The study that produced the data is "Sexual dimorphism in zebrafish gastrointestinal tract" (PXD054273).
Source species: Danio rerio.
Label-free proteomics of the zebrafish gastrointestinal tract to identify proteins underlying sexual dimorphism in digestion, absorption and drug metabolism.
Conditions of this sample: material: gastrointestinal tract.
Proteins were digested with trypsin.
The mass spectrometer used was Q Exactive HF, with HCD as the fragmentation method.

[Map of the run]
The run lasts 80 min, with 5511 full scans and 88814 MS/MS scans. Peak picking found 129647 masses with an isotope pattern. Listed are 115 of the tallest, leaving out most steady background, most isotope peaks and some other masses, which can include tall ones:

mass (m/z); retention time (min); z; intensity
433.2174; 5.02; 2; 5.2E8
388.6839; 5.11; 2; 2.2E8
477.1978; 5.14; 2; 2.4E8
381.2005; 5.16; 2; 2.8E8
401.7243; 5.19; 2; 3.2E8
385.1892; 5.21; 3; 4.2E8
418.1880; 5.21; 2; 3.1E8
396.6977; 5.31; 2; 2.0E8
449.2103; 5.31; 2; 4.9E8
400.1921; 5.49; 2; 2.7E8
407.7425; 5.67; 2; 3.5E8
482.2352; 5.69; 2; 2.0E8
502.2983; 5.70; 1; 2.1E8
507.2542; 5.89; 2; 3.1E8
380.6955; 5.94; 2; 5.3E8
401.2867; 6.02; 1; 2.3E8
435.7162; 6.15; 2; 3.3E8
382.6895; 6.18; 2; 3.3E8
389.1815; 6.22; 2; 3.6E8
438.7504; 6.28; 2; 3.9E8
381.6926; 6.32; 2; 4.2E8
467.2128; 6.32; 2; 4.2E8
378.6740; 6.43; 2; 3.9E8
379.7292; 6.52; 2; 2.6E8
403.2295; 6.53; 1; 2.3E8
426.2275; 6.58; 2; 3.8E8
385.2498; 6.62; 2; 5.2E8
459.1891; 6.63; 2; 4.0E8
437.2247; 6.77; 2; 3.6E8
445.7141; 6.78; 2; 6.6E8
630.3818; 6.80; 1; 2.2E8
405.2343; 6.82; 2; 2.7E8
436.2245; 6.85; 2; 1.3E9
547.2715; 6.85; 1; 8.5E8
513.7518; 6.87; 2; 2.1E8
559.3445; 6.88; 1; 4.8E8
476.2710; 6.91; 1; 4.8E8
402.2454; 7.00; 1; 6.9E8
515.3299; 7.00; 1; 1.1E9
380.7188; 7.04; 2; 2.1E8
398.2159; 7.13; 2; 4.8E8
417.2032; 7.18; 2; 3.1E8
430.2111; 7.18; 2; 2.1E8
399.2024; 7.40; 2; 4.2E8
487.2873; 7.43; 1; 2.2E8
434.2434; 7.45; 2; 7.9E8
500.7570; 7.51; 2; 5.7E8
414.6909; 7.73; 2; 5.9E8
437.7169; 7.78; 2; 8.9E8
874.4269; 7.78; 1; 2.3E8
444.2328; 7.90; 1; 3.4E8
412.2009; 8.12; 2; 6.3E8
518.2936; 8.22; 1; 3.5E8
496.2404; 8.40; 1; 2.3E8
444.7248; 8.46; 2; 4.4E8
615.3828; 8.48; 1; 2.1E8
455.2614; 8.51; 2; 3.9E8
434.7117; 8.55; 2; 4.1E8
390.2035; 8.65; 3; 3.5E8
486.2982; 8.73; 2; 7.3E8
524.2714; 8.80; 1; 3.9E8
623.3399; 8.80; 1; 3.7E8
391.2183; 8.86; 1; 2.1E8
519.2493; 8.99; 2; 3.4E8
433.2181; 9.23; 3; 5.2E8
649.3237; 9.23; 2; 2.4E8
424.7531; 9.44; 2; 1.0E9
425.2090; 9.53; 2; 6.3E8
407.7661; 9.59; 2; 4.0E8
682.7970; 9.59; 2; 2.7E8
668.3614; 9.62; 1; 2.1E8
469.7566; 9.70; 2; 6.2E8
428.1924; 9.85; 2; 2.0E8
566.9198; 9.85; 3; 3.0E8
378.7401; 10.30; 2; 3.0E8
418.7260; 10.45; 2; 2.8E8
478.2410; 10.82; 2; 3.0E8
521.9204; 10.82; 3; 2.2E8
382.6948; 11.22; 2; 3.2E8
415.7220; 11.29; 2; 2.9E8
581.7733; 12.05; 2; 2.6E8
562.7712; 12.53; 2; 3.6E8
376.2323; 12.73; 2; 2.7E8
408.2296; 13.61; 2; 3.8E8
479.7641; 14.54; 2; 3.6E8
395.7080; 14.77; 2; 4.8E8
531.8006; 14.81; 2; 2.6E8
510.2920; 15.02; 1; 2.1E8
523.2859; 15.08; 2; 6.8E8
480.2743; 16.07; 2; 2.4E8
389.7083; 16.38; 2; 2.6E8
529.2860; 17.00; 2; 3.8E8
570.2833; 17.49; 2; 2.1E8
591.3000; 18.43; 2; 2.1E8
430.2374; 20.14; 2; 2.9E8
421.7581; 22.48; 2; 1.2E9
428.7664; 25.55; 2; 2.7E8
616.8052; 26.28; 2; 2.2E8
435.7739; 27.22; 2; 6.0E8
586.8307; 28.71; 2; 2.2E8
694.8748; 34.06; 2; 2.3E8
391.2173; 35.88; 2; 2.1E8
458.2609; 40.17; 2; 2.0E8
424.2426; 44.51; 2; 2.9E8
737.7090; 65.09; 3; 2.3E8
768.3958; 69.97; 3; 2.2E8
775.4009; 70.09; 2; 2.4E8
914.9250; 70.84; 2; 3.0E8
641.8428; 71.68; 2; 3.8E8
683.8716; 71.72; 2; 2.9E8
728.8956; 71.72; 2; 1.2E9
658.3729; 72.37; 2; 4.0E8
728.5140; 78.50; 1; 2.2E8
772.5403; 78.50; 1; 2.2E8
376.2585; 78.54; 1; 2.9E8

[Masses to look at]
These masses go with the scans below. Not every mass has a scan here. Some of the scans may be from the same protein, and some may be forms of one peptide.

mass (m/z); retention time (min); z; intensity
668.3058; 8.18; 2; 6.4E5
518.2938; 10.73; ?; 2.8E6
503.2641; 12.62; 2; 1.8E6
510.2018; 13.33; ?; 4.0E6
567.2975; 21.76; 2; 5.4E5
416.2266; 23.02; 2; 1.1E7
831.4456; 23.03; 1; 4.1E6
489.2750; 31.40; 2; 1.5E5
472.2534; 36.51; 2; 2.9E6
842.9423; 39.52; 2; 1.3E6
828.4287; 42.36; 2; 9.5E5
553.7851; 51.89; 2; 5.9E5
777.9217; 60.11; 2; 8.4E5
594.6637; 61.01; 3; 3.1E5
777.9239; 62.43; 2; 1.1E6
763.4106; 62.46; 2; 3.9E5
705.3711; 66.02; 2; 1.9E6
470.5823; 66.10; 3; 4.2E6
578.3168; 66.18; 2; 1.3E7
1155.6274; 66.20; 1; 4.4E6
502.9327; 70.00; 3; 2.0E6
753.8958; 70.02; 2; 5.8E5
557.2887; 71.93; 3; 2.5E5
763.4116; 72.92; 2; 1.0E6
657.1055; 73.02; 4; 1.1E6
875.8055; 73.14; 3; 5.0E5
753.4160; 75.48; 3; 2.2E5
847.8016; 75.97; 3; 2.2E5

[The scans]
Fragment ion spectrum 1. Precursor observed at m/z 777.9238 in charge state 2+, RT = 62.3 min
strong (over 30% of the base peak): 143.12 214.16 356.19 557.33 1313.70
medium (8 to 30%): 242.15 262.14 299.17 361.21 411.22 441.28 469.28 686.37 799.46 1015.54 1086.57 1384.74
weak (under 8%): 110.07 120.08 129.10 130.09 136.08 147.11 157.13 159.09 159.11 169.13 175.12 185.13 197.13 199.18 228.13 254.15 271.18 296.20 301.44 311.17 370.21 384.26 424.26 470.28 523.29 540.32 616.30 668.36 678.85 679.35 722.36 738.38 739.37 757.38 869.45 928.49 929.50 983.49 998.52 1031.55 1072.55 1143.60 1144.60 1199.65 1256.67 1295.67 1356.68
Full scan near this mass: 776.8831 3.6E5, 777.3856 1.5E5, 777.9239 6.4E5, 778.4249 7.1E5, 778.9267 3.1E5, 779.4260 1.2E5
Best hit: [+57.0215]-IAGGLASELEPVVDK
Estimated confidence: 85%
Interpreted peaks: y1-H2O at 129.10, y1-NH3 at 130.09, a1 at 143.12, y1 at 147.11, int(LA-CO) at 157.13, int(PV-CO) at 169.13, int(LA) at 185.13, int(PV) at 197.13, a2 at 214.16, int(GGL) at 228.13, b2 at 242.15, y2 at 262.14, a3 at 271.18, int(PVV) at 296.20, b3 at 299.17, b4 at 356.19, y3 at 361.21, int(PVVD) at 411.22, a5 at 441.28, b5 at 469.28, b6 at 540.32, y5 at 557.33, y6-H2O at 668.36, y6 at 686.37, b8-H2O at 738.38, y7 at 799.46, y8 at 928.49, b10 at 998.52, y9 at 1015.54, y10 at 1086.57, y11 at 1199.65, y12 at 1256.67, y13-H2O at 1295.67, y13 at 1313.70, y14 at 1384.74

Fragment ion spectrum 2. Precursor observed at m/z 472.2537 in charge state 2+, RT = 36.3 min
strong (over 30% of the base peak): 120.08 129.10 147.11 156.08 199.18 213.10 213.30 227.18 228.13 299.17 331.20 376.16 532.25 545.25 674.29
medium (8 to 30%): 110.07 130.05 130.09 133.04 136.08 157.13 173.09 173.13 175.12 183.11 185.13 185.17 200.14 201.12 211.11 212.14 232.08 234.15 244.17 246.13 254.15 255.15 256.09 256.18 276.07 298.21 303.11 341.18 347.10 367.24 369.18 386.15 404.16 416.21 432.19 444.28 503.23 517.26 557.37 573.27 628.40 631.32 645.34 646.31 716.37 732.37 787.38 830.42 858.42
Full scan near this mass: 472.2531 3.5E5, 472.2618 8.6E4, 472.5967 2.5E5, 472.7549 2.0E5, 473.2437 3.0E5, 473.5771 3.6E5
Best hit: LNALGVYGH
Estimated confidence: 99%
Interpreted peaks: imm(H) at 110.07, imm(Y) at 136.08, y1 at 156.08, a2 at 200.14, b2-NH3 at 211.11, y2 at 213.10, b2 at 228.13, b3 at 299.17, y3 at 376.16, y5 at 532.25, y6 at 645.34, y7 at 716.37, y8 at 830.42

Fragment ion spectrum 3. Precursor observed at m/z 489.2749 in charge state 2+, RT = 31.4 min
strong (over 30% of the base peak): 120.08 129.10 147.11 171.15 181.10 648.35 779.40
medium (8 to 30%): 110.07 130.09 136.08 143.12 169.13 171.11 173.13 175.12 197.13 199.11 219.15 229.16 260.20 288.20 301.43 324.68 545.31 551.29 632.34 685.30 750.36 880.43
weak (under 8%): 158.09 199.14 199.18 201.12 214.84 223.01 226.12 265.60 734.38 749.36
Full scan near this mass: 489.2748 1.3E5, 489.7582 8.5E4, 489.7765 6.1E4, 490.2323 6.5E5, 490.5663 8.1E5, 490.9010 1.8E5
Best hit: VVFSQEIR
Estimated confidence: 85%
Interpreted peaks: imm(F) at 120.08, y1-NH3 at 158.09, a2 at 171.15, y1 at 175.12, b2 at 199.14, y2 at 288.20, y4 at 545.31, y5 at 632.34, y6 at 779.40

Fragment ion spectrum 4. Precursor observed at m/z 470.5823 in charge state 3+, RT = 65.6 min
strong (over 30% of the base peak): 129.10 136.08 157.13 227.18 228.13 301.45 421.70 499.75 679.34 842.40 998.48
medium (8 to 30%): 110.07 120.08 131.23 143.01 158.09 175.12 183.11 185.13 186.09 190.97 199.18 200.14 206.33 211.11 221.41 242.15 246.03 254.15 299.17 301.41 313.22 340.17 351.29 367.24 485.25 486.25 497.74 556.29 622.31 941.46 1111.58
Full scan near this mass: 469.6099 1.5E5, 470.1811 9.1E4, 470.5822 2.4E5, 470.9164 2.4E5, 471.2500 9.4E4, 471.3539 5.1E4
Against scan 2, the neutral mass is about 466.23 Da heavier. Shared peaks include scan 2's b2 and b3. Moved by the same mass: that scan's y1 to 622.31 (y4 here), y2 to 679.34 (y5 here), y3 to 842.40 (y6 here), y5 to 998.48 (y8 here), y6 to 1111.58 (y9 here).
Best hit: LNALGVYGHYFR
Estimated confidence: 99%
Interpreted peaks: imm(H) at 110.07, imm(F) at 120.08, imm(Y) at 136.08, int(AL-CO) at 157.13, y1-NH3 at 158.09, y1 at 175.12, int(AL) at 185.13, int(NA) at 186.09, a2 at 200.14, b2-NH3 at 211.11, b2 at 228.13, int(ALG) at 242.15, b3 at 299.17, y5^2 at 340.17, y6^2 at 421.70, y3 at 485.25, y8^2 at 499.75, y9^2 at 556.29, y4 at 622.31, y5 at 679.34, y6 at 842.40, y7 at 941.46, y8 at 998.48, y9 at 1111.58

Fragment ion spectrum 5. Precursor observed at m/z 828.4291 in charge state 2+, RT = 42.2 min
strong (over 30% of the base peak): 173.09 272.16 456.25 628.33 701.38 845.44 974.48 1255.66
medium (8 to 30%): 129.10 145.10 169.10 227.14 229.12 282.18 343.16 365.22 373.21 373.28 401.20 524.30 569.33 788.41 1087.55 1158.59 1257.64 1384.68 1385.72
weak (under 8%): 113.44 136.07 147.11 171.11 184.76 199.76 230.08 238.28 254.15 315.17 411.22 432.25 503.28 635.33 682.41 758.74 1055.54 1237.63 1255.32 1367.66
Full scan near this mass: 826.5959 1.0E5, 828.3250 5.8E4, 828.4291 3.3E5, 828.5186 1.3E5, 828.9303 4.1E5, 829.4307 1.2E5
Best hit: TAVEPALEGSPTAGS[+27.9949]LK
Estimated confidence: 85%
Interpreted peaks: y1-H2O at 129.10, a2 at 145.10, y1 at 147.11, int(PA) at 169.10, int(AV) at 171.11, b2 at 173.09, int(VE) at 229.12, b3-H2O at 254.15, b3 at 272.16, int(PAL) at 282.18, int(GSPT) at 343.16, a4 at 373.21, b4 at 401.20, int(EPAL) at 411.22, y4 at 432.25, y5 at 503.28, y13^2 at 628.33, y7 at 701.38, y8 at 788.41, y9 at 845.44, y10 at 974.48, y11 at 1087.55, y12 at 1158.59, y13-H2O at 1237.63, y13 at 1255.66, y14-NH3 at 1367.66, y14 at 1384.68

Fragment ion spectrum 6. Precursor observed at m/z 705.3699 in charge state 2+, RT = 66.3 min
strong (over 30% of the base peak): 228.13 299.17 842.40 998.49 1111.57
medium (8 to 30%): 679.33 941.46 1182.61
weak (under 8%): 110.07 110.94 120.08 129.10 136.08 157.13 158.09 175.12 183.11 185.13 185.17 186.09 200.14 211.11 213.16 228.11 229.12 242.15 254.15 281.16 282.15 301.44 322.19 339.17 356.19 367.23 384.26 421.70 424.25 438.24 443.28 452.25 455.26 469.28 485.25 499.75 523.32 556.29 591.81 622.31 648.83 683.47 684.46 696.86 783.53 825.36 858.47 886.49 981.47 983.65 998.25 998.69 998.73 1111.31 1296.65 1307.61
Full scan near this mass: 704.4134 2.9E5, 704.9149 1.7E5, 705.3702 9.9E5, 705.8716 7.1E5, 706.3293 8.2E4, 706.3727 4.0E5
The same neutral mass as scan 4, in a different charge state. The peaks in common include that scan's y5, y6, y6^2, y7, y8, y8^2, y9 and y9^2.
Best hit: LNALGVYGHYFR
Estimated confidence: 99%
Interpreted peaks: imm(H) at 110.07, imm(F) at 120.08, imm(Y) at 136.08, int(AL-CO) at 157.13, y1-NH3 at 158.09, y1 at 175.12, int(AL) at 185.13, int(NA) at 186.09, a2 at 200.14, b2-NH3 at 211.11, b2 at 228.13, int(ALG) at 242.15, b3-H2O at 281.16, b3-NH3 at 282.15, b3 at 299.17, y2 at 322.19, int(NALG) at 356.19, y6^2 at 421.70, b5-NH3 at 452.25, b5 at 469.28, y3 at 485.25, y8^2 at 499.75, y9^2 at 556.29, y10^2 at 591.81, y4 at 622.31, y11^2 at 648.83, y5 at 679.33, precursor-NH3^2 at 696.86, y6-NH3 at 825.36, y6 at 842.40, y7 at 941.46, y8-NH3 at 981.47, y8 at 998.49, y9 at 1111.57, y10 at 1182.61, y11 at 1296.65

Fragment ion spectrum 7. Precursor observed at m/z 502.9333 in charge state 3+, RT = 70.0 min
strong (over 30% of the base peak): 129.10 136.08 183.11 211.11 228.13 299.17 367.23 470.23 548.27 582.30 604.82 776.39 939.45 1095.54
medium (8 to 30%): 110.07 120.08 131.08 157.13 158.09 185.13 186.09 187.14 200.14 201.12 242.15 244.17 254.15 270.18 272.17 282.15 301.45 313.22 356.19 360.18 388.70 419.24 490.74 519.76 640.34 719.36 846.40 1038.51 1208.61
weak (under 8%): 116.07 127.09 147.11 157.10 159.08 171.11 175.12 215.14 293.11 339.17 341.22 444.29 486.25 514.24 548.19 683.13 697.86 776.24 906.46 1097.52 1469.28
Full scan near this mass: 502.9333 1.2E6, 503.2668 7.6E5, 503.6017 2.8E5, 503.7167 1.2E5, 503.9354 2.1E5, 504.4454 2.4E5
Relative to scan 6, the neutral mass is about 97.05 Da heavier. The peaks in common include that scan's b2 and b3. Shifted by that mass: scan 6's y1 to 272.17 (y2 here), y2 to 419.24 (y3 here), y3 to 582.30 (y4 here), y4 to 719.36 (y5 here), y5 to 776.39 (y6 here).
Best hit: LNALGVYGHYFRP
Estimated confidence: 99%
Interpreted peaks: imm(H) at 110.07, y1 at 116.07, imm(F) at 120.08, int(GV-CO) at 129.10, imm(Y) at 136.08, int(GV) at 157.10, int(AL-CO) at 157.13, int(NA-CO) at 158.09, int(LG) at 171.11, int(AL) at 185.13, int(NA) at 186.09, a2 at 200.14, b2-NH3 at 211.11, b2 at 228.13, int(ALG) at 242.15, int(LGV) at 270.18, y2 at 272.17, b3-NH3 at 282.15, b3 at 299.17, int(ALGV) at 341.22, int(NALG) at 356.19, y5^2 at 360.18, y6^2 at 388.70, y3 at 419.24, y7^2 at 470.23, y8^2 at 519.76, y9^2 at 548.27, y4 at 582.30, y10^2 at 604.82, y11^2 at 640.34, y5 at 719.36, y6 at 776.39, y7 at 939.45, y9 at 1095.54

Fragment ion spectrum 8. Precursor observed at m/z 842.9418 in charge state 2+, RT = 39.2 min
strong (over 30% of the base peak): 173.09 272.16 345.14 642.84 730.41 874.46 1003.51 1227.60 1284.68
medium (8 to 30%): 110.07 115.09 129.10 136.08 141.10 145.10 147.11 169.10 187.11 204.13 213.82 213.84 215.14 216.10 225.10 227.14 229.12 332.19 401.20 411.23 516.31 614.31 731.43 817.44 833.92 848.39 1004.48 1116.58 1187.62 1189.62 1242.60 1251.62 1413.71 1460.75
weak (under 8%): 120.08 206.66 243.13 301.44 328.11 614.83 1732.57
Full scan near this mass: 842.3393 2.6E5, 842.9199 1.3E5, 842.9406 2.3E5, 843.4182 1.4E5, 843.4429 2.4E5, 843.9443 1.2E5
Best hit: none found

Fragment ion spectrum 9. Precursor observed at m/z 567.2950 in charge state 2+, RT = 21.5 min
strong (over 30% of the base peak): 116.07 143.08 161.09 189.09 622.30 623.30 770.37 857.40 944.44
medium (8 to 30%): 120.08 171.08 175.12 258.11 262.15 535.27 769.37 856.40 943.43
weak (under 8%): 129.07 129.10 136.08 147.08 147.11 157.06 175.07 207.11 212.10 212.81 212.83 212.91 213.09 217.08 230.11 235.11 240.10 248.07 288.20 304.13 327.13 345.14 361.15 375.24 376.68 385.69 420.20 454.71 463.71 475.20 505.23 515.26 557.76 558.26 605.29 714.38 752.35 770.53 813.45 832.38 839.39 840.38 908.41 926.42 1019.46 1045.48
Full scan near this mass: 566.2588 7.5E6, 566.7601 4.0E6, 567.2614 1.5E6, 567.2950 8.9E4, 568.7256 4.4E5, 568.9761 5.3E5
Best hit: no reliable match

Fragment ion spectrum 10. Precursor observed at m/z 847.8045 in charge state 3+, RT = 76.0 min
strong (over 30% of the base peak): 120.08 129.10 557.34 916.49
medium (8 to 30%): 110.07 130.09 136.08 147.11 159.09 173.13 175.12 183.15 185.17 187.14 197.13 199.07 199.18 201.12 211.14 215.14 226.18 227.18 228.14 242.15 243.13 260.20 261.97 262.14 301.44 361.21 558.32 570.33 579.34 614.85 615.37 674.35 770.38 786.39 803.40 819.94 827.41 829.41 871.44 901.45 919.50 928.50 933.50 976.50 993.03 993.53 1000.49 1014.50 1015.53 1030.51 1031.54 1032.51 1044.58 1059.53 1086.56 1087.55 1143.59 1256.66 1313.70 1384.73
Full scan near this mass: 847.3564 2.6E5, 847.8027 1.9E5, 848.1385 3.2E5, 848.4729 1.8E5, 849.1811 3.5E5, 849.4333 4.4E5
Against scan 1, the neutral mass is about 986.56 Da heavier. The peaks in common include that scan's y3, y5, y8, y9, y10, y12, y13 and y14.
Best hit: SPRVESFIKIAGGLASELEPVVDK
Estimated confidence: 99%
Interpreted peaks: imm(F) at 120.08, y1-H2O at 129.10, y1-NH3 at 130.09, y1 at 147.11, int(GGL) at 228.14, int(IAG) at 242.15, y2 at 262.14, y3 at 361.21, y5 at 557.34, b10-H2O^2 at 570.33, b10^2 at 579.34, b11^2 at 614.85, b7-NH3 at 786.39, b7 at 803.40, b8 at 916.49, b18-H2O^2 at 919.50, y8 at 928.50, b19^2 at 993.03, b19^2 13C at 993.53, y9 at 1015.53, b9 at 1044.58, y10 at 1086.56, y12 at 1256.66, y13 at 1313.70, y14 at 1384.73

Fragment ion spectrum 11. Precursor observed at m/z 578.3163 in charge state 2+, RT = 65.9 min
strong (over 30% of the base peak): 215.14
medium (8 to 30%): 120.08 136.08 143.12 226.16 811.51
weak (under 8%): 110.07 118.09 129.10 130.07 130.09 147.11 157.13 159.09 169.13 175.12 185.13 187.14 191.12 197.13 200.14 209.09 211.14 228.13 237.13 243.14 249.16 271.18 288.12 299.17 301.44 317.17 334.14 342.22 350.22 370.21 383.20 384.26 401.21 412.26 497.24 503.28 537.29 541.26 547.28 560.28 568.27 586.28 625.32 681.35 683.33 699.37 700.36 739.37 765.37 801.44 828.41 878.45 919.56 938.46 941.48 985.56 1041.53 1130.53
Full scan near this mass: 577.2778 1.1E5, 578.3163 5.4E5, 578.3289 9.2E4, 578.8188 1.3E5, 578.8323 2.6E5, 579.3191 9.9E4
Best hit: IAGGLASELEPV
Estimated confidence: 99%
Interpreted peaks: y1 at 118.09, a2 at 157.13, b2 at 185.13, y2-H2O at 197.13, y2 at 215.14, int(GGL) at 228.13, a4 at 271.18, int(ASE) at 288.12, b4 at 299.17, a5 at 384.26, int(LASE) at 401.21, b5 at 412.26, b8-H2O at 681.35, b8 at 699.37

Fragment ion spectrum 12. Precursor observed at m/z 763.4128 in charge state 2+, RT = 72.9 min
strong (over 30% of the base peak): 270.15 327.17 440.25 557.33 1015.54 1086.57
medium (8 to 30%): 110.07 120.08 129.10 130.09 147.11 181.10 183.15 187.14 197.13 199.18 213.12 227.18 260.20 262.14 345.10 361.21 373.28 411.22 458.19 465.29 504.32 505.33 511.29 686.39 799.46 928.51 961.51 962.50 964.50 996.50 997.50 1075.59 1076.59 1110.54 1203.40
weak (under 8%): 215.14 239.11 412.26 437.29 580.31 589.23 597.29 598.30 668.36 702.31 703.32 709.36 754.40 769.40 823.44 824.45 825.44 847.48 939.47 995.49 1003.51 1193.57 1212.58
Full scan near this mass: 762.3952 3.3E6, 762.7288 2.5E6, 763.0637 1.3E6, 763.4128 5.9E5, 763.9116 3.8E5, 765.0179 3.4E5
Relative to scan 1, this peptide measures about 29.02 Da lighter. Shared peaks include that scan's y1, y2, y3, y5, y7, y8, y9 and y10. Moved by the same mass: that scan's b2 to 213.12, b3 to 270.15, b4 to 327.17, b5 to 440.25, b6 to 511.29.
Best hit: [+27.9949]-IAGGLASELEPVVDK
Estimated confidence: 90%
Interpreted peaks: y1-H2O at 129.10, y1-NH3 at 130.09, y1 at 147.11, int(PV) at 197.13, b2 at 213.12, y2 at 262.14, b3 at 270.15, b4 at 327.17, y3 at 361.21, int(PVVD) at 411.22, a5 at 412.26, b5 at 440.25, b6 at 511.29, y5 at 557.33, b7-H2O at 580.31, y6-H2O at 668.36, b8-H2O at 709.36, precursor-H2O^2 at 754.40, y7 at 799.46, y8 at 928.51, y9 at 1015.54, y10 at 1086.57

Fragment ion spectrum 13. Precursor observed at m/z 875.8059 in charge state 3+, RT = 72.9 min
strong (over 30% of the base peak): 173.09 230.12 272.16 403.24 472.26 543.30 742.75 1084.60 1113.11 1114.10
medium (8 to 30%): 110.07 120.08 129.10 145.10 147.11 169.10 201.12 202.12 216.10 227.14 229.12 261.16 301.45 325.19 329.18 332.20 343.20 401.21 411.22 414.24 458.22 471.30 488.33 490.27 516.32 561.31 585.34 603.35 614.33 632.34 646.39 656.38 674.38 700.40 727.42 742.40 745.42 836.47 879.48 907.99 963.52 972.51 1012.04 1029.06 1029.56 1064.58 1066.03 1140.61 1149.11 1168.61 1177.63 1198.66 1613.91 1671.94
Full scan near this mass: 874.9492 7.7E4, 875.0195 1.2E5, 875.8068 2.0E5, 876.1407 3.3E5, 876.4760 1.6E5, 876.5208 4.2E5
Best hit: no confident match

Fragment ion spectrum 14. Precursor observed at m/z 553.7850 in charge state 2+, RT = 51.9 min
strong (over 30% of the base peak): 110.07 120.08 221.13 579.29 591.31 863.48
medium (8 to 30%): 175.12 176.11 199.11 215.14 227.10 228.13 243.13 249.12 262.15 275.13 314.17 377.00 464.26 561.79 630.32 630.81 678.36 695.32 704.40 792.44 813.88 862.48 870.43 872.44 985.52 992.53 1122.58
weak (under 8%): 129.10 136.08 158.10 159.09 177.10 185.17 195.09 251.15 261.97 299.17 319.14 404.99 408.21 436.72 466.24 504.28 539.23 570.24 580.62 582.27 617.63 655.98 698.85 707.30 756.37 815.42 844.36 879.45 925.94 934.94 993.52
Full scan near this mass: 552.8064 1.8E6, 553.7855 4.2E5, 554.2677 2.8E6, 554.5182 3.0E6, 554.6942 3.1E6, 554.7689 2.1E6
Compared with scan 2, the neutral mass is about 163.06 Da heavier. Recurring here: scan 2's b2 and b3. Shifted by that mass: that scan's y1 to 319.14 (y2 here), y3 to 539.23 (y4 here), y5 to 695.32 (y6 here), y7 to 879.45 (y8 here).
Best hit: LNALGVYGHY
Estimated confidence: 65%
Interpreted peaks: imm(H) at 110.07, imm(Y) at 136.08, b2 at 228.13, b3 at 299.17, y2 at 319.14, y4 at 539.23, y6 at 695.32, y8 at 879.45

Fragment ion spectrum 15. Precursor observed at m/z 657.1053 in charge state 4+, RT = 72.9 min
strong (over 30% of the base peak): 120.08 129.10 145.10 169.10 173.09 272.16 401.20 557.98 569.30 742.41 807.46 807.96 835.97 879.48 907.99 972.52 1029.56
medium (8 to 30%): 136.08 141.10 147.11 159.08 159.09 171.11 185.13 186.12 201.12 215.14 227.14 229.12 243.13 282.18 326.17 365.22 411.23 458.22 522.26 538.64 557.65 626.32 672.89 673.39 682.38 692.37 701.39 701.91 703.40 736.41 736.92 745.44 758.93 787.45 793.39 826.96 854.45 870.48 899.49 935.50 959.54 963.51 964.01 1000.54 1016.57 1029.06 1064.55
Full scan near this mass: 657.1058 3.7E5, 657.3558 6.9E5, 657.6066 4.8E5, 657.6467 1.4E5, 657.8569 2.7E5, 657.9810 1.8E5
Best hit: TAVEPALEGSPTAGSLKDVVEELK[+57.0215]K
Estimated confidence: 20%
Other possibilities: TAVEPALEGSPTAGSLKDVVEE[+57.0215]LKK (15%); TAVEPALEGSPTAGSLKDVVE[+57.0215]ELKK (15%); TAVEPALEGSPTAGSLKD[+57.0215]VVEELKK (10%)
Interpreted peaks (best match): y1-H2O at 129.10, int(PA-CO) at 141.10, a2 at 145.10, y1 at 147.11, int(PA) at 169.10, int(AV) at 171.11, b2 at 173.09, int(AL) at 185.13, int(SL) at 201.12, int(LE-CO) at 215.14, int(VE) at 229.12, int(LE) at 243.13, b3 at 272.16, int(PAL) at 282.18, int(VEP) at 326.17, b4 at 401.20, int(EPAL) at 411.23, y15^3 at 557.65, y15^3 13C at 557.98, b6 at 569.30, y11^2 at 672.89, y11^2 13C at 673.39, b7 at 682.38, y12^2 at 701.39, y5 at 703.40, y13^2 at 736.92, y21^3 at 742.41, y14^2 at 787.45, b8-H2O at 793.39, y15-H2O^2 at 826.96, y15^2 at 835.97, y16-H2O^2 at 870.48, y16^2 at 879.48, y17-NH3^2 at 899.49, y17^2 at 907.99, y18-H2O^2 at 963.51, y18-NH3^2 at 964.01, y18^2 at 972.52, y8 at 1016.57, y19^2 at 1029.06, y19^2 13C at 1029.56

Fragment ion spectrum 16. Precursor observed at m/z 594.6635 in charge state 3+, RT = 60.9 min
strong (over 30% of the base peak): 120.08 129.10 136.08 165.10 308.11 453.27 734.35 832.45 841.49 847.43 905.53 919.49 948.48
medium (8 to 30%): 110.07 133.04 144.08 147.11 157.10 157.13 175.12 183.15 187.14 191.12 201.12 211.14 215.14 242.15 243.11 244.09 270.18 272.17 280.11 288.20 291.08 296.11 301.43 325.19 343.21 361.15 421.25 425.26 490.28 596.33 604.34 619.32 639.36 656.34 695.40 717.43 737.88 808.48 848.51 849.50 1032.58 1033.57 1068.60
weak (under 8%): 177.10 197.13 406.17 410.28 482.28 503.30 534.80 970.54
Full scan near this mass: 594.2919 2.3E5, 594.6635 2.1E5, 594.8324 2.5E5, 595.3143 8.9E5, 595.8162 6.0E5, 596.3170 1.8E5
Best hit: IAGGLASELEPVVD[+57.0215]KAR
Estimated confidence: 20%
Other possibilities: IAGGLASELEPVVDK[+57.0215]AR (20%)
Interpreted peaks (best match): a2 at 157.13, y1 at 175.12, b3 at 242.15, y7^2 at 421.25, y7 at 841.49, y8 at 970.54

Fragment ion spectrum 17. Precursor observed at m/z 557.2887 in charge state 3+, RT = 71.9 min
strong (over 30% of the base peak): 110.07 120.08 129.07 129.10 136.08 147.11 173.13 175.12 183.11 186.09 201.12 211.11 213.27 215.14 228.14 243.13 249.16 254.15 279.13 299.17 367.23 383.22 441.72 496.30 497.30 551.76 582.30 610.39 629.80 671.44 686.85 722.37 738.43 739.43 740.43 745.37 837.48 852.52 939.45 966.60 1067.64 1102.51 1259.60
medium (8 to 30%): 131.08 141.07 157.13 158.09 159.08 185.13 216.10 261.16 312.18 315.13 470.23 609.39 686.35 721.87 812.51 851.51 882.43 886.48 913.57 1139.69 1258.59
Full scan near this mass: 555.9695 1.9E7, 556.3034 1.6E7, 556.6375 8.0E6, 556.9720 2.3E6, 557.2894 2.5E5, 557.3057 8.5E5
Compared with scan 7, the neutral mass is about 163.07 Da heavier. The peaks in common include scan 7's b2 and b3. Shifted by that mass, divided by the ion's charge: scan 7's y1 to 279.13 (y2 here), y3 to 582.30 (y4 here), y4 to 745.37 (y5 here), y5 to 882.43 (y6 here), y5^2 to 441.72 (y6^2 here).
Best hit: LNALGVYGHYFRPY
Estimated confidence: 99%
Interpreted peaks: imm(H) at 110.07, imm(F) at 120.08, imm(Y) at 136.08, b2-NH3 at 211.11, b2 at 228.14, y2 at 279.13, b3 at 299.17, y6^2 at 441.72, y7^2 at 470.23, y8^2 at 551.76, y4 at 582.30, y10^2 at 629.80, y11^2 at 686.35, y11^2 13C at 686.85, y12^2 at 721.87, y5 at 745.37, y6 at 882.43, y7 at 939.45, y8 at 1102.51, y10 at 1258.59, y10 13C at 1259.60

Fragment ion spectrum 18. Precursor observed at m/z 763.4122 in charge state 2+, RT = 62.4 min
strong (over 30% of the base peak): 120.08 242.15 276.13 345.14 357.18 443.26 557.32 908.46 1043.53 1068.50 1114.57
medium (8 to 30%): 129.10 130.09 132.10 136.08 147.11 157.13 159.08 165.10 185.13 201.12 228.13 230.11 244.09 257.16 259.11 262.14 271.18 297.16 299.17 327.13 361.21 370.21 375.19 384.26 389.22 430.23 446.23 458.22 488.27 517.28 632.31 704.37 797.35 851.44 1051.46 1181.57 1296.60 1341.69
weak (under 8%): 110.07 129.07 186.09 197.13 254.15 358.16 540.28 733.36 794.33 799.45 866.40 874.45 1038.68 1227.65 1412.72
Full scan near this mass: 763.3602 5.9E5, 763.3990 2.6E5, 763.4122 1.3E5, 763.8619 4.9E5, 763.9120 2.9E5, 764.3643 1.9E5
The same precursor as scan 12, but 10 min earlier. A modification may sit on another residue here, which would move the fragments between the two sites. Shared peaks include scan 12's y1, y2, y3, y5 and y7.
Best hit: IAGGLAS[+27.9949]ELEPVVDK
Estimated confidence: 85%
Interpreted peaks: y1-H2O at 129.10, y1-NH3 at 130.09, y1 at 147.11, a2 at 157.13, b2 at 185.13, int(AGG) at 186.09, int(GGL) at 228.13, b3 at 242.15, y2 at 262.14, a4 at 271.18, b4 at 299.17, int(GLAS[+27.9949]) at 357.18, int(S[+27.9949]EL) at 358.16, y3 at 361.21, y5 at 557.32, y7 at 799.45, y9 at 1043.53, y10 at 1114.57, y11 at 1227.65, y13 at 1341.69, y14 at 1412.72

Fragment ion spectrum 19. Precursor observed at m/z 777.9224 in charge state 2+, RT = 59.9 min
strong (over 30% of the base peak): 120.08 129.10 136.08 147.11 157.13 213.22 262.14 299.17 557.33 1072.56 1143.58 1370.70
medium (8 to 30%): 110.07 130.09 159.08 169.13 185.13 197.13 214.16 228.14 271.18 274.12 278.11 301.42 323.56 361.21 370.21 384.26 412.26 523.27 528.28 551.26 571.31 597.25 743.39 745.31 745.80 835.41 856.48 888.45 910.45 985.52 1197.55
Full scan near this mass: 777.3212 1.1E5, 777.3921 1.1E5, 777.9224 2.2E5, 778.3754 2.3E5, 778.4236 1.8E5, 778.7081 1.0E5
The same precursor as scan 1, but 2 min earlier. A modification may sit on another residue here, which would move the fragments between the two sites. The peaks in common include that scan's y1, y2, y3 and y5.
Best hit: IAGGLASELE[+57.0215]PVVDK
Estimated confidence: 90%
Interpreted peaks: y1-H2O at 129.10, y1-NH3 at 130.09, y1 at 147.11, a2 at 157.13, int(AS) at 159.08, int(PV-CO) at 169.13, b2 at 185.13, int(PV) at 197.13, a3 at 214.16, int(GGL) at 228.14, y2 at 262.14, a4 at 271.18, b4 at 299.17, y3 at 361.21, a5 at 384.26, b5 at 412.26, y5 at 557.33, y6 at 743.39, y7 at 856.48, y8 at 985.52, y9 at 1072.56, y10 at 1143.58

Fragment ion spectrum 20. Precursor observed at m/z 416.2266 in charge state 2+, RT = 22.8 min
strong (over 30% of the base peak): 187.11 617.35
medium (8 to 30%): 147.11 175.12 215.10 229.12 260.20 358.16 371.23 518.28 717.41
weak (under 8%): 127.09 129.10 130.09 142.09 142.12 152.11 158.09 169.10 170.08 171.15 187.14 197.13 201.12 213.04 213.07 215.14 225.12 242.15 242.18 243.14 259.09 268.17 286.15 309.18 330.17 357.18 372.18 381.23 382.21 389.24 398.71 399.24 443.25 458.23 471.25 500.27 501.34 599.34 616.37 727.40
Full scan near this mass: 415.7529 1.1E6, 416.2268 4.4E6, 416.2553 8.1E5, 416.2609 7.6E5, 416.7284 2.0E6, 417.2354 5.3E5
Best hit: DVVEELK
Estimated confidence: 99%
Interpreted peaks: y1-H2O at 129.10, y1-NH3 at 130.09, y1 at 147.11, a2 at 187.11, int(VE-CO) at 201.12, b2 at 215.10, int(EL-CO) at 215.14, int(EL-H2O) at 225.12, int(VE) at 229.12, int(EL) at 243.14, int(EE) at 259.09, y2 at 260.20, y5^2 at 309.18, int(VEE) at 358.16, y3-H2O at 371.23, int(EEL) at 372.18, y3 at 389.24, int(VEEL) at 471.25, y4-H2O at 500.27, y4 at 518.28, y5-H2O at 599.34, y5 at 617.35

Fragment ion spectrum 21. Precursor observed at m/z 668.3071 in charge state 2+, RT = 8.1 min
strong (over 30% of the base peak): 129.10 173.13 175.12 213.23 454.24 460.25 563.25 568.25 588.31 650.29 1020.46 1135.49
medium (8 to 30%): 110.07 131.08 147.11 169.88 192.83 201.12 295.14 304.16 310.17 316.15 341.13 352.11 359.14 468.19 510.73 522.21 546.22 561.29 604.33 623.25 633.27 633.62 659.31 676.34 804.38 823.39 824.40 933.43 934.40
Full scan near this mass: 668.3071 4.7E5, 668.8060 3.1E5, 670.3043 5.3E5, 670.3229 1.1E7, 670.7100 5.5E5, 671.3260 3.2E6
Best hit: SLDSEQDKEER
Estimated confidence: 99%
Interpreted peaks: a2 at 173.13, y1 at 175.12, b2 at 201.12, y2 at 304.16, b3 at 316.15, y8^2 at 510.73, y4 at 561.29, y9^2 at 568.25, precursor-H2O^2 at 659.31, y5 at 676.34, y6 at 804.38, y7 at 933.43, y8 at 1020.46, y9 at 1135.49

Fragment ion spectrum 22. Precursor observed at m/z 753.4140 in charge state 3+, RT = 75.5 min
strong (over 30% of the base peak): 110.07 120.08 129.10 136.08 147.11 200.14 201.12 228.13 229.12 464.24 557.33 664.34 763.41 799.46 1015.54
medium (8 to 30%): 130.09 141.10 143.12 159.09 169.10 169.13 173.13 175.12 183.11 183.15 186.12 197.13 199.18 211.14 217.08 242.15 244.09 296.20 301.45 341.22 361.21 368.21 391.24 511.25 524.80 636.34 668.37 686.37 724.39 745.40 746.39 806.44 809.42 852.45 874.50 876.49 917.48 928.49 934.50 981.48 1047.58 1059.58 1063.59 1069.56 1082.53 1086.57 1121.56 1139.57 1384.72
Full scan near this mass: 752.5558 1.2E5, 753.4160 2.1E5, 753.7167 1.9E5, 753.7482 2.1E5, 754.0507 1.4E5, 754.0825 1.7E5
Relative to scan 10, this peptide measures about 283.17 Da lighter. The peaks in common include that scan's y1, y3, y5, y8, y9, y10 and y14.
Best hit: VESFIK[+57.0215]IAGGLASELEPVVDK
Estimated confidence: 60%
Other possibilities: [+57.0215]-VESFIKIAGGLASELEPVVDK (5%)
Interpreted peaks (best match): imm(F) at 120.08, y1-H2O at 129.10, y1-NH3 at 130.09, y1 at 147.11, a2 at 201.12, int(GGL) at 228.13, b2 at 229.12, int(IAG) at 242.15, int(PVV) at 296.20, y3 at 361.21, y5 at 557.33, y6-H2O at 668.37, y6 at 686.37, y7 at 799.46, b7 at 874.50, y8 at 928.49, y9 at 1015.54, b10 at 1059.58, y10-NH3 at 1069.56, y10 at 1086.57, y14 at 1384.72

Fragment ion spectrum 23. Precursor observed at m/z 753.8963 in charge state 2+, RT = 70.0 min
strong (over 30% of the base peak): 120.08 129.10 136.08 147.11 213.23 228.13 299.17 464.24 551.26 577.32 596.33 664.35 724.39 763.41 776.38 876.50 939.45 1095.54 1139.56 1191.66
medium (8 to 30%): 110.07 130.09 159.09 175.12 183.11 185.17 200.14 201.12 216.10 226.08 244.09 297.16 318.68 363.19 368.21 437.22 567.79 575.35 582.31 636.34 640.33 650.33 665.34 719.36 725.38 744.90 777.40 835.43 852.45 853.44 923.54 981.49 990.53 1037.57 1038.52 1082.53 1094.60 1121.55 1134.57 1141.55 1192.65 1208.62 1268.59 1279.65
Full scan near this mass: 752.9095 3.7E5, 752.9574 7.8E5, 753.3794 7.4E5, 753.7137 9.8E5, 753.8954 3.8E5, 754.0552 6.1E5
Same neutral mass as scan 7, at another charge and at about the same time. Recurring here: scan 7's b2, b3, y4, y5, y6, y7, y9 and y11^2.
Best hit: LNALGVYGHYFRP
Estimated confidence: 99%
Interpreted peaks: imm(H) at 110.07, imm(F) at 120.08, imm(Y) at 136.08, a2 at 200.14, b2 at 228.13, b3 at 299.17, y4 at 582.31, y11^2 at 640.33, y5 at 719.36, precursor-H2O^2 at 744.90, y6 at 776.38, y7 at 939.45, y8 at 1038.52, y9 at 1095.54, y10 at 1208.62, y11 at 1279.65

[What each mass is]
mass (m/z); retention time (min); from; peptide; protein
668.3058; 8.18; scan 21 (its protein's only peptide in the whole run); SLDSEQDKEER; scg3 (rests on one peptide)
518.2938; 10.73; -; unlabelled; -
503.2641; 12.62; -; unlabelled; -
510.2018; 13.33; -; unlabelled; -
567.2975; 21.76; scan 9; unlabelled; -
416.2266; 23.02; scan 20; DVVEELK; apoa2
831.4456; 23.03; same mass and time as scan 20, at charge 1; DVVEELK; apoa2
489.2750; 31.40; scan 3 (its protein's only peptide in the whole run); VVFSQEIR; pi4k2a (rests on one peptide)
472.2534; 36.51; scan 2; LNALGVYGH; apoa2
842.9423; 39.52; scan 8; unlabelled; -
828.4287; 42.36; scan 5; TAVEPALEGSPTAGS[+27.9949]LK; apoa2
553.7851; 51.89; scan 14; LNALGVYGHY (uncertain); apoa2, if the peptide is right
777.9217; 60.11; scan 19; IAGGLASELE[+57.0215]PVVDK; apoa2
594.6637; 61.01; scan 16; IAGGLASELEPVVD[+57.0215]KAR (only a guess); apoa2, if the peptide is right
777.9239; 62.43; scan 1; [+57.0215]-IAGGLASELEPVVDK; apoa2
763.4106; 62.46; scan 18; IAGGLAS[+27.9949]ELEPVVDK; apoa2
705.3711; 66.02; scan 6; LNALGVYGHYFR; apoa2
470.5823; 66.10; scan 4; LNALGVYGHYFR; apoa2
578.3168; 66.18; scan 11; IAGGLASELEPV; apoa2
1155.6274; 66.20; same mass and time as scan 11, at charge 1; IAGGLASELEPV; apoa2
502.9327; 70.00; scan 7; LNALGVYGHYFRP; apoa2
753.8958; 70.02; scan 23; LNALGVYGHYFRP; apoa2
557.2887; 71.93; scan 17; LNALGVYGHYFRPY; apoa2
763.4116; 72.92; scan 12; [+27.9949]-IAGGLASELEPVVDK; apoa2
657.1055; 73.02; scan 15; TAVEPALEGSPTAGSLKDVVEELK[+57.0215]K (only a guess); apoa2, if the peptide is right
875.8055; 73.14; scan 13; unlabelled; -
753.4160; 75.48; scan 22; VESFIK[+57.0215]IAGGLASELEPVVDK (uncertain); apoa2, if the peptide is right
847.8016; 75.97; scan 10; SPRVESFIKIAGGLASELEPVVDK; apoa2

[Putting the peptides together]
- Scans 1, 2, 4, 5, 6, 7, 10, 11, 12, 17, 18, 19, 20 and 23: 9 peptides of Apolipoprotein A-II (apoa2, B3DFP9). These scans cover residues 53-76, 78-101 and 104-117 of its 141 residues. Scans 14, 15, 16 and 22 may belong here too.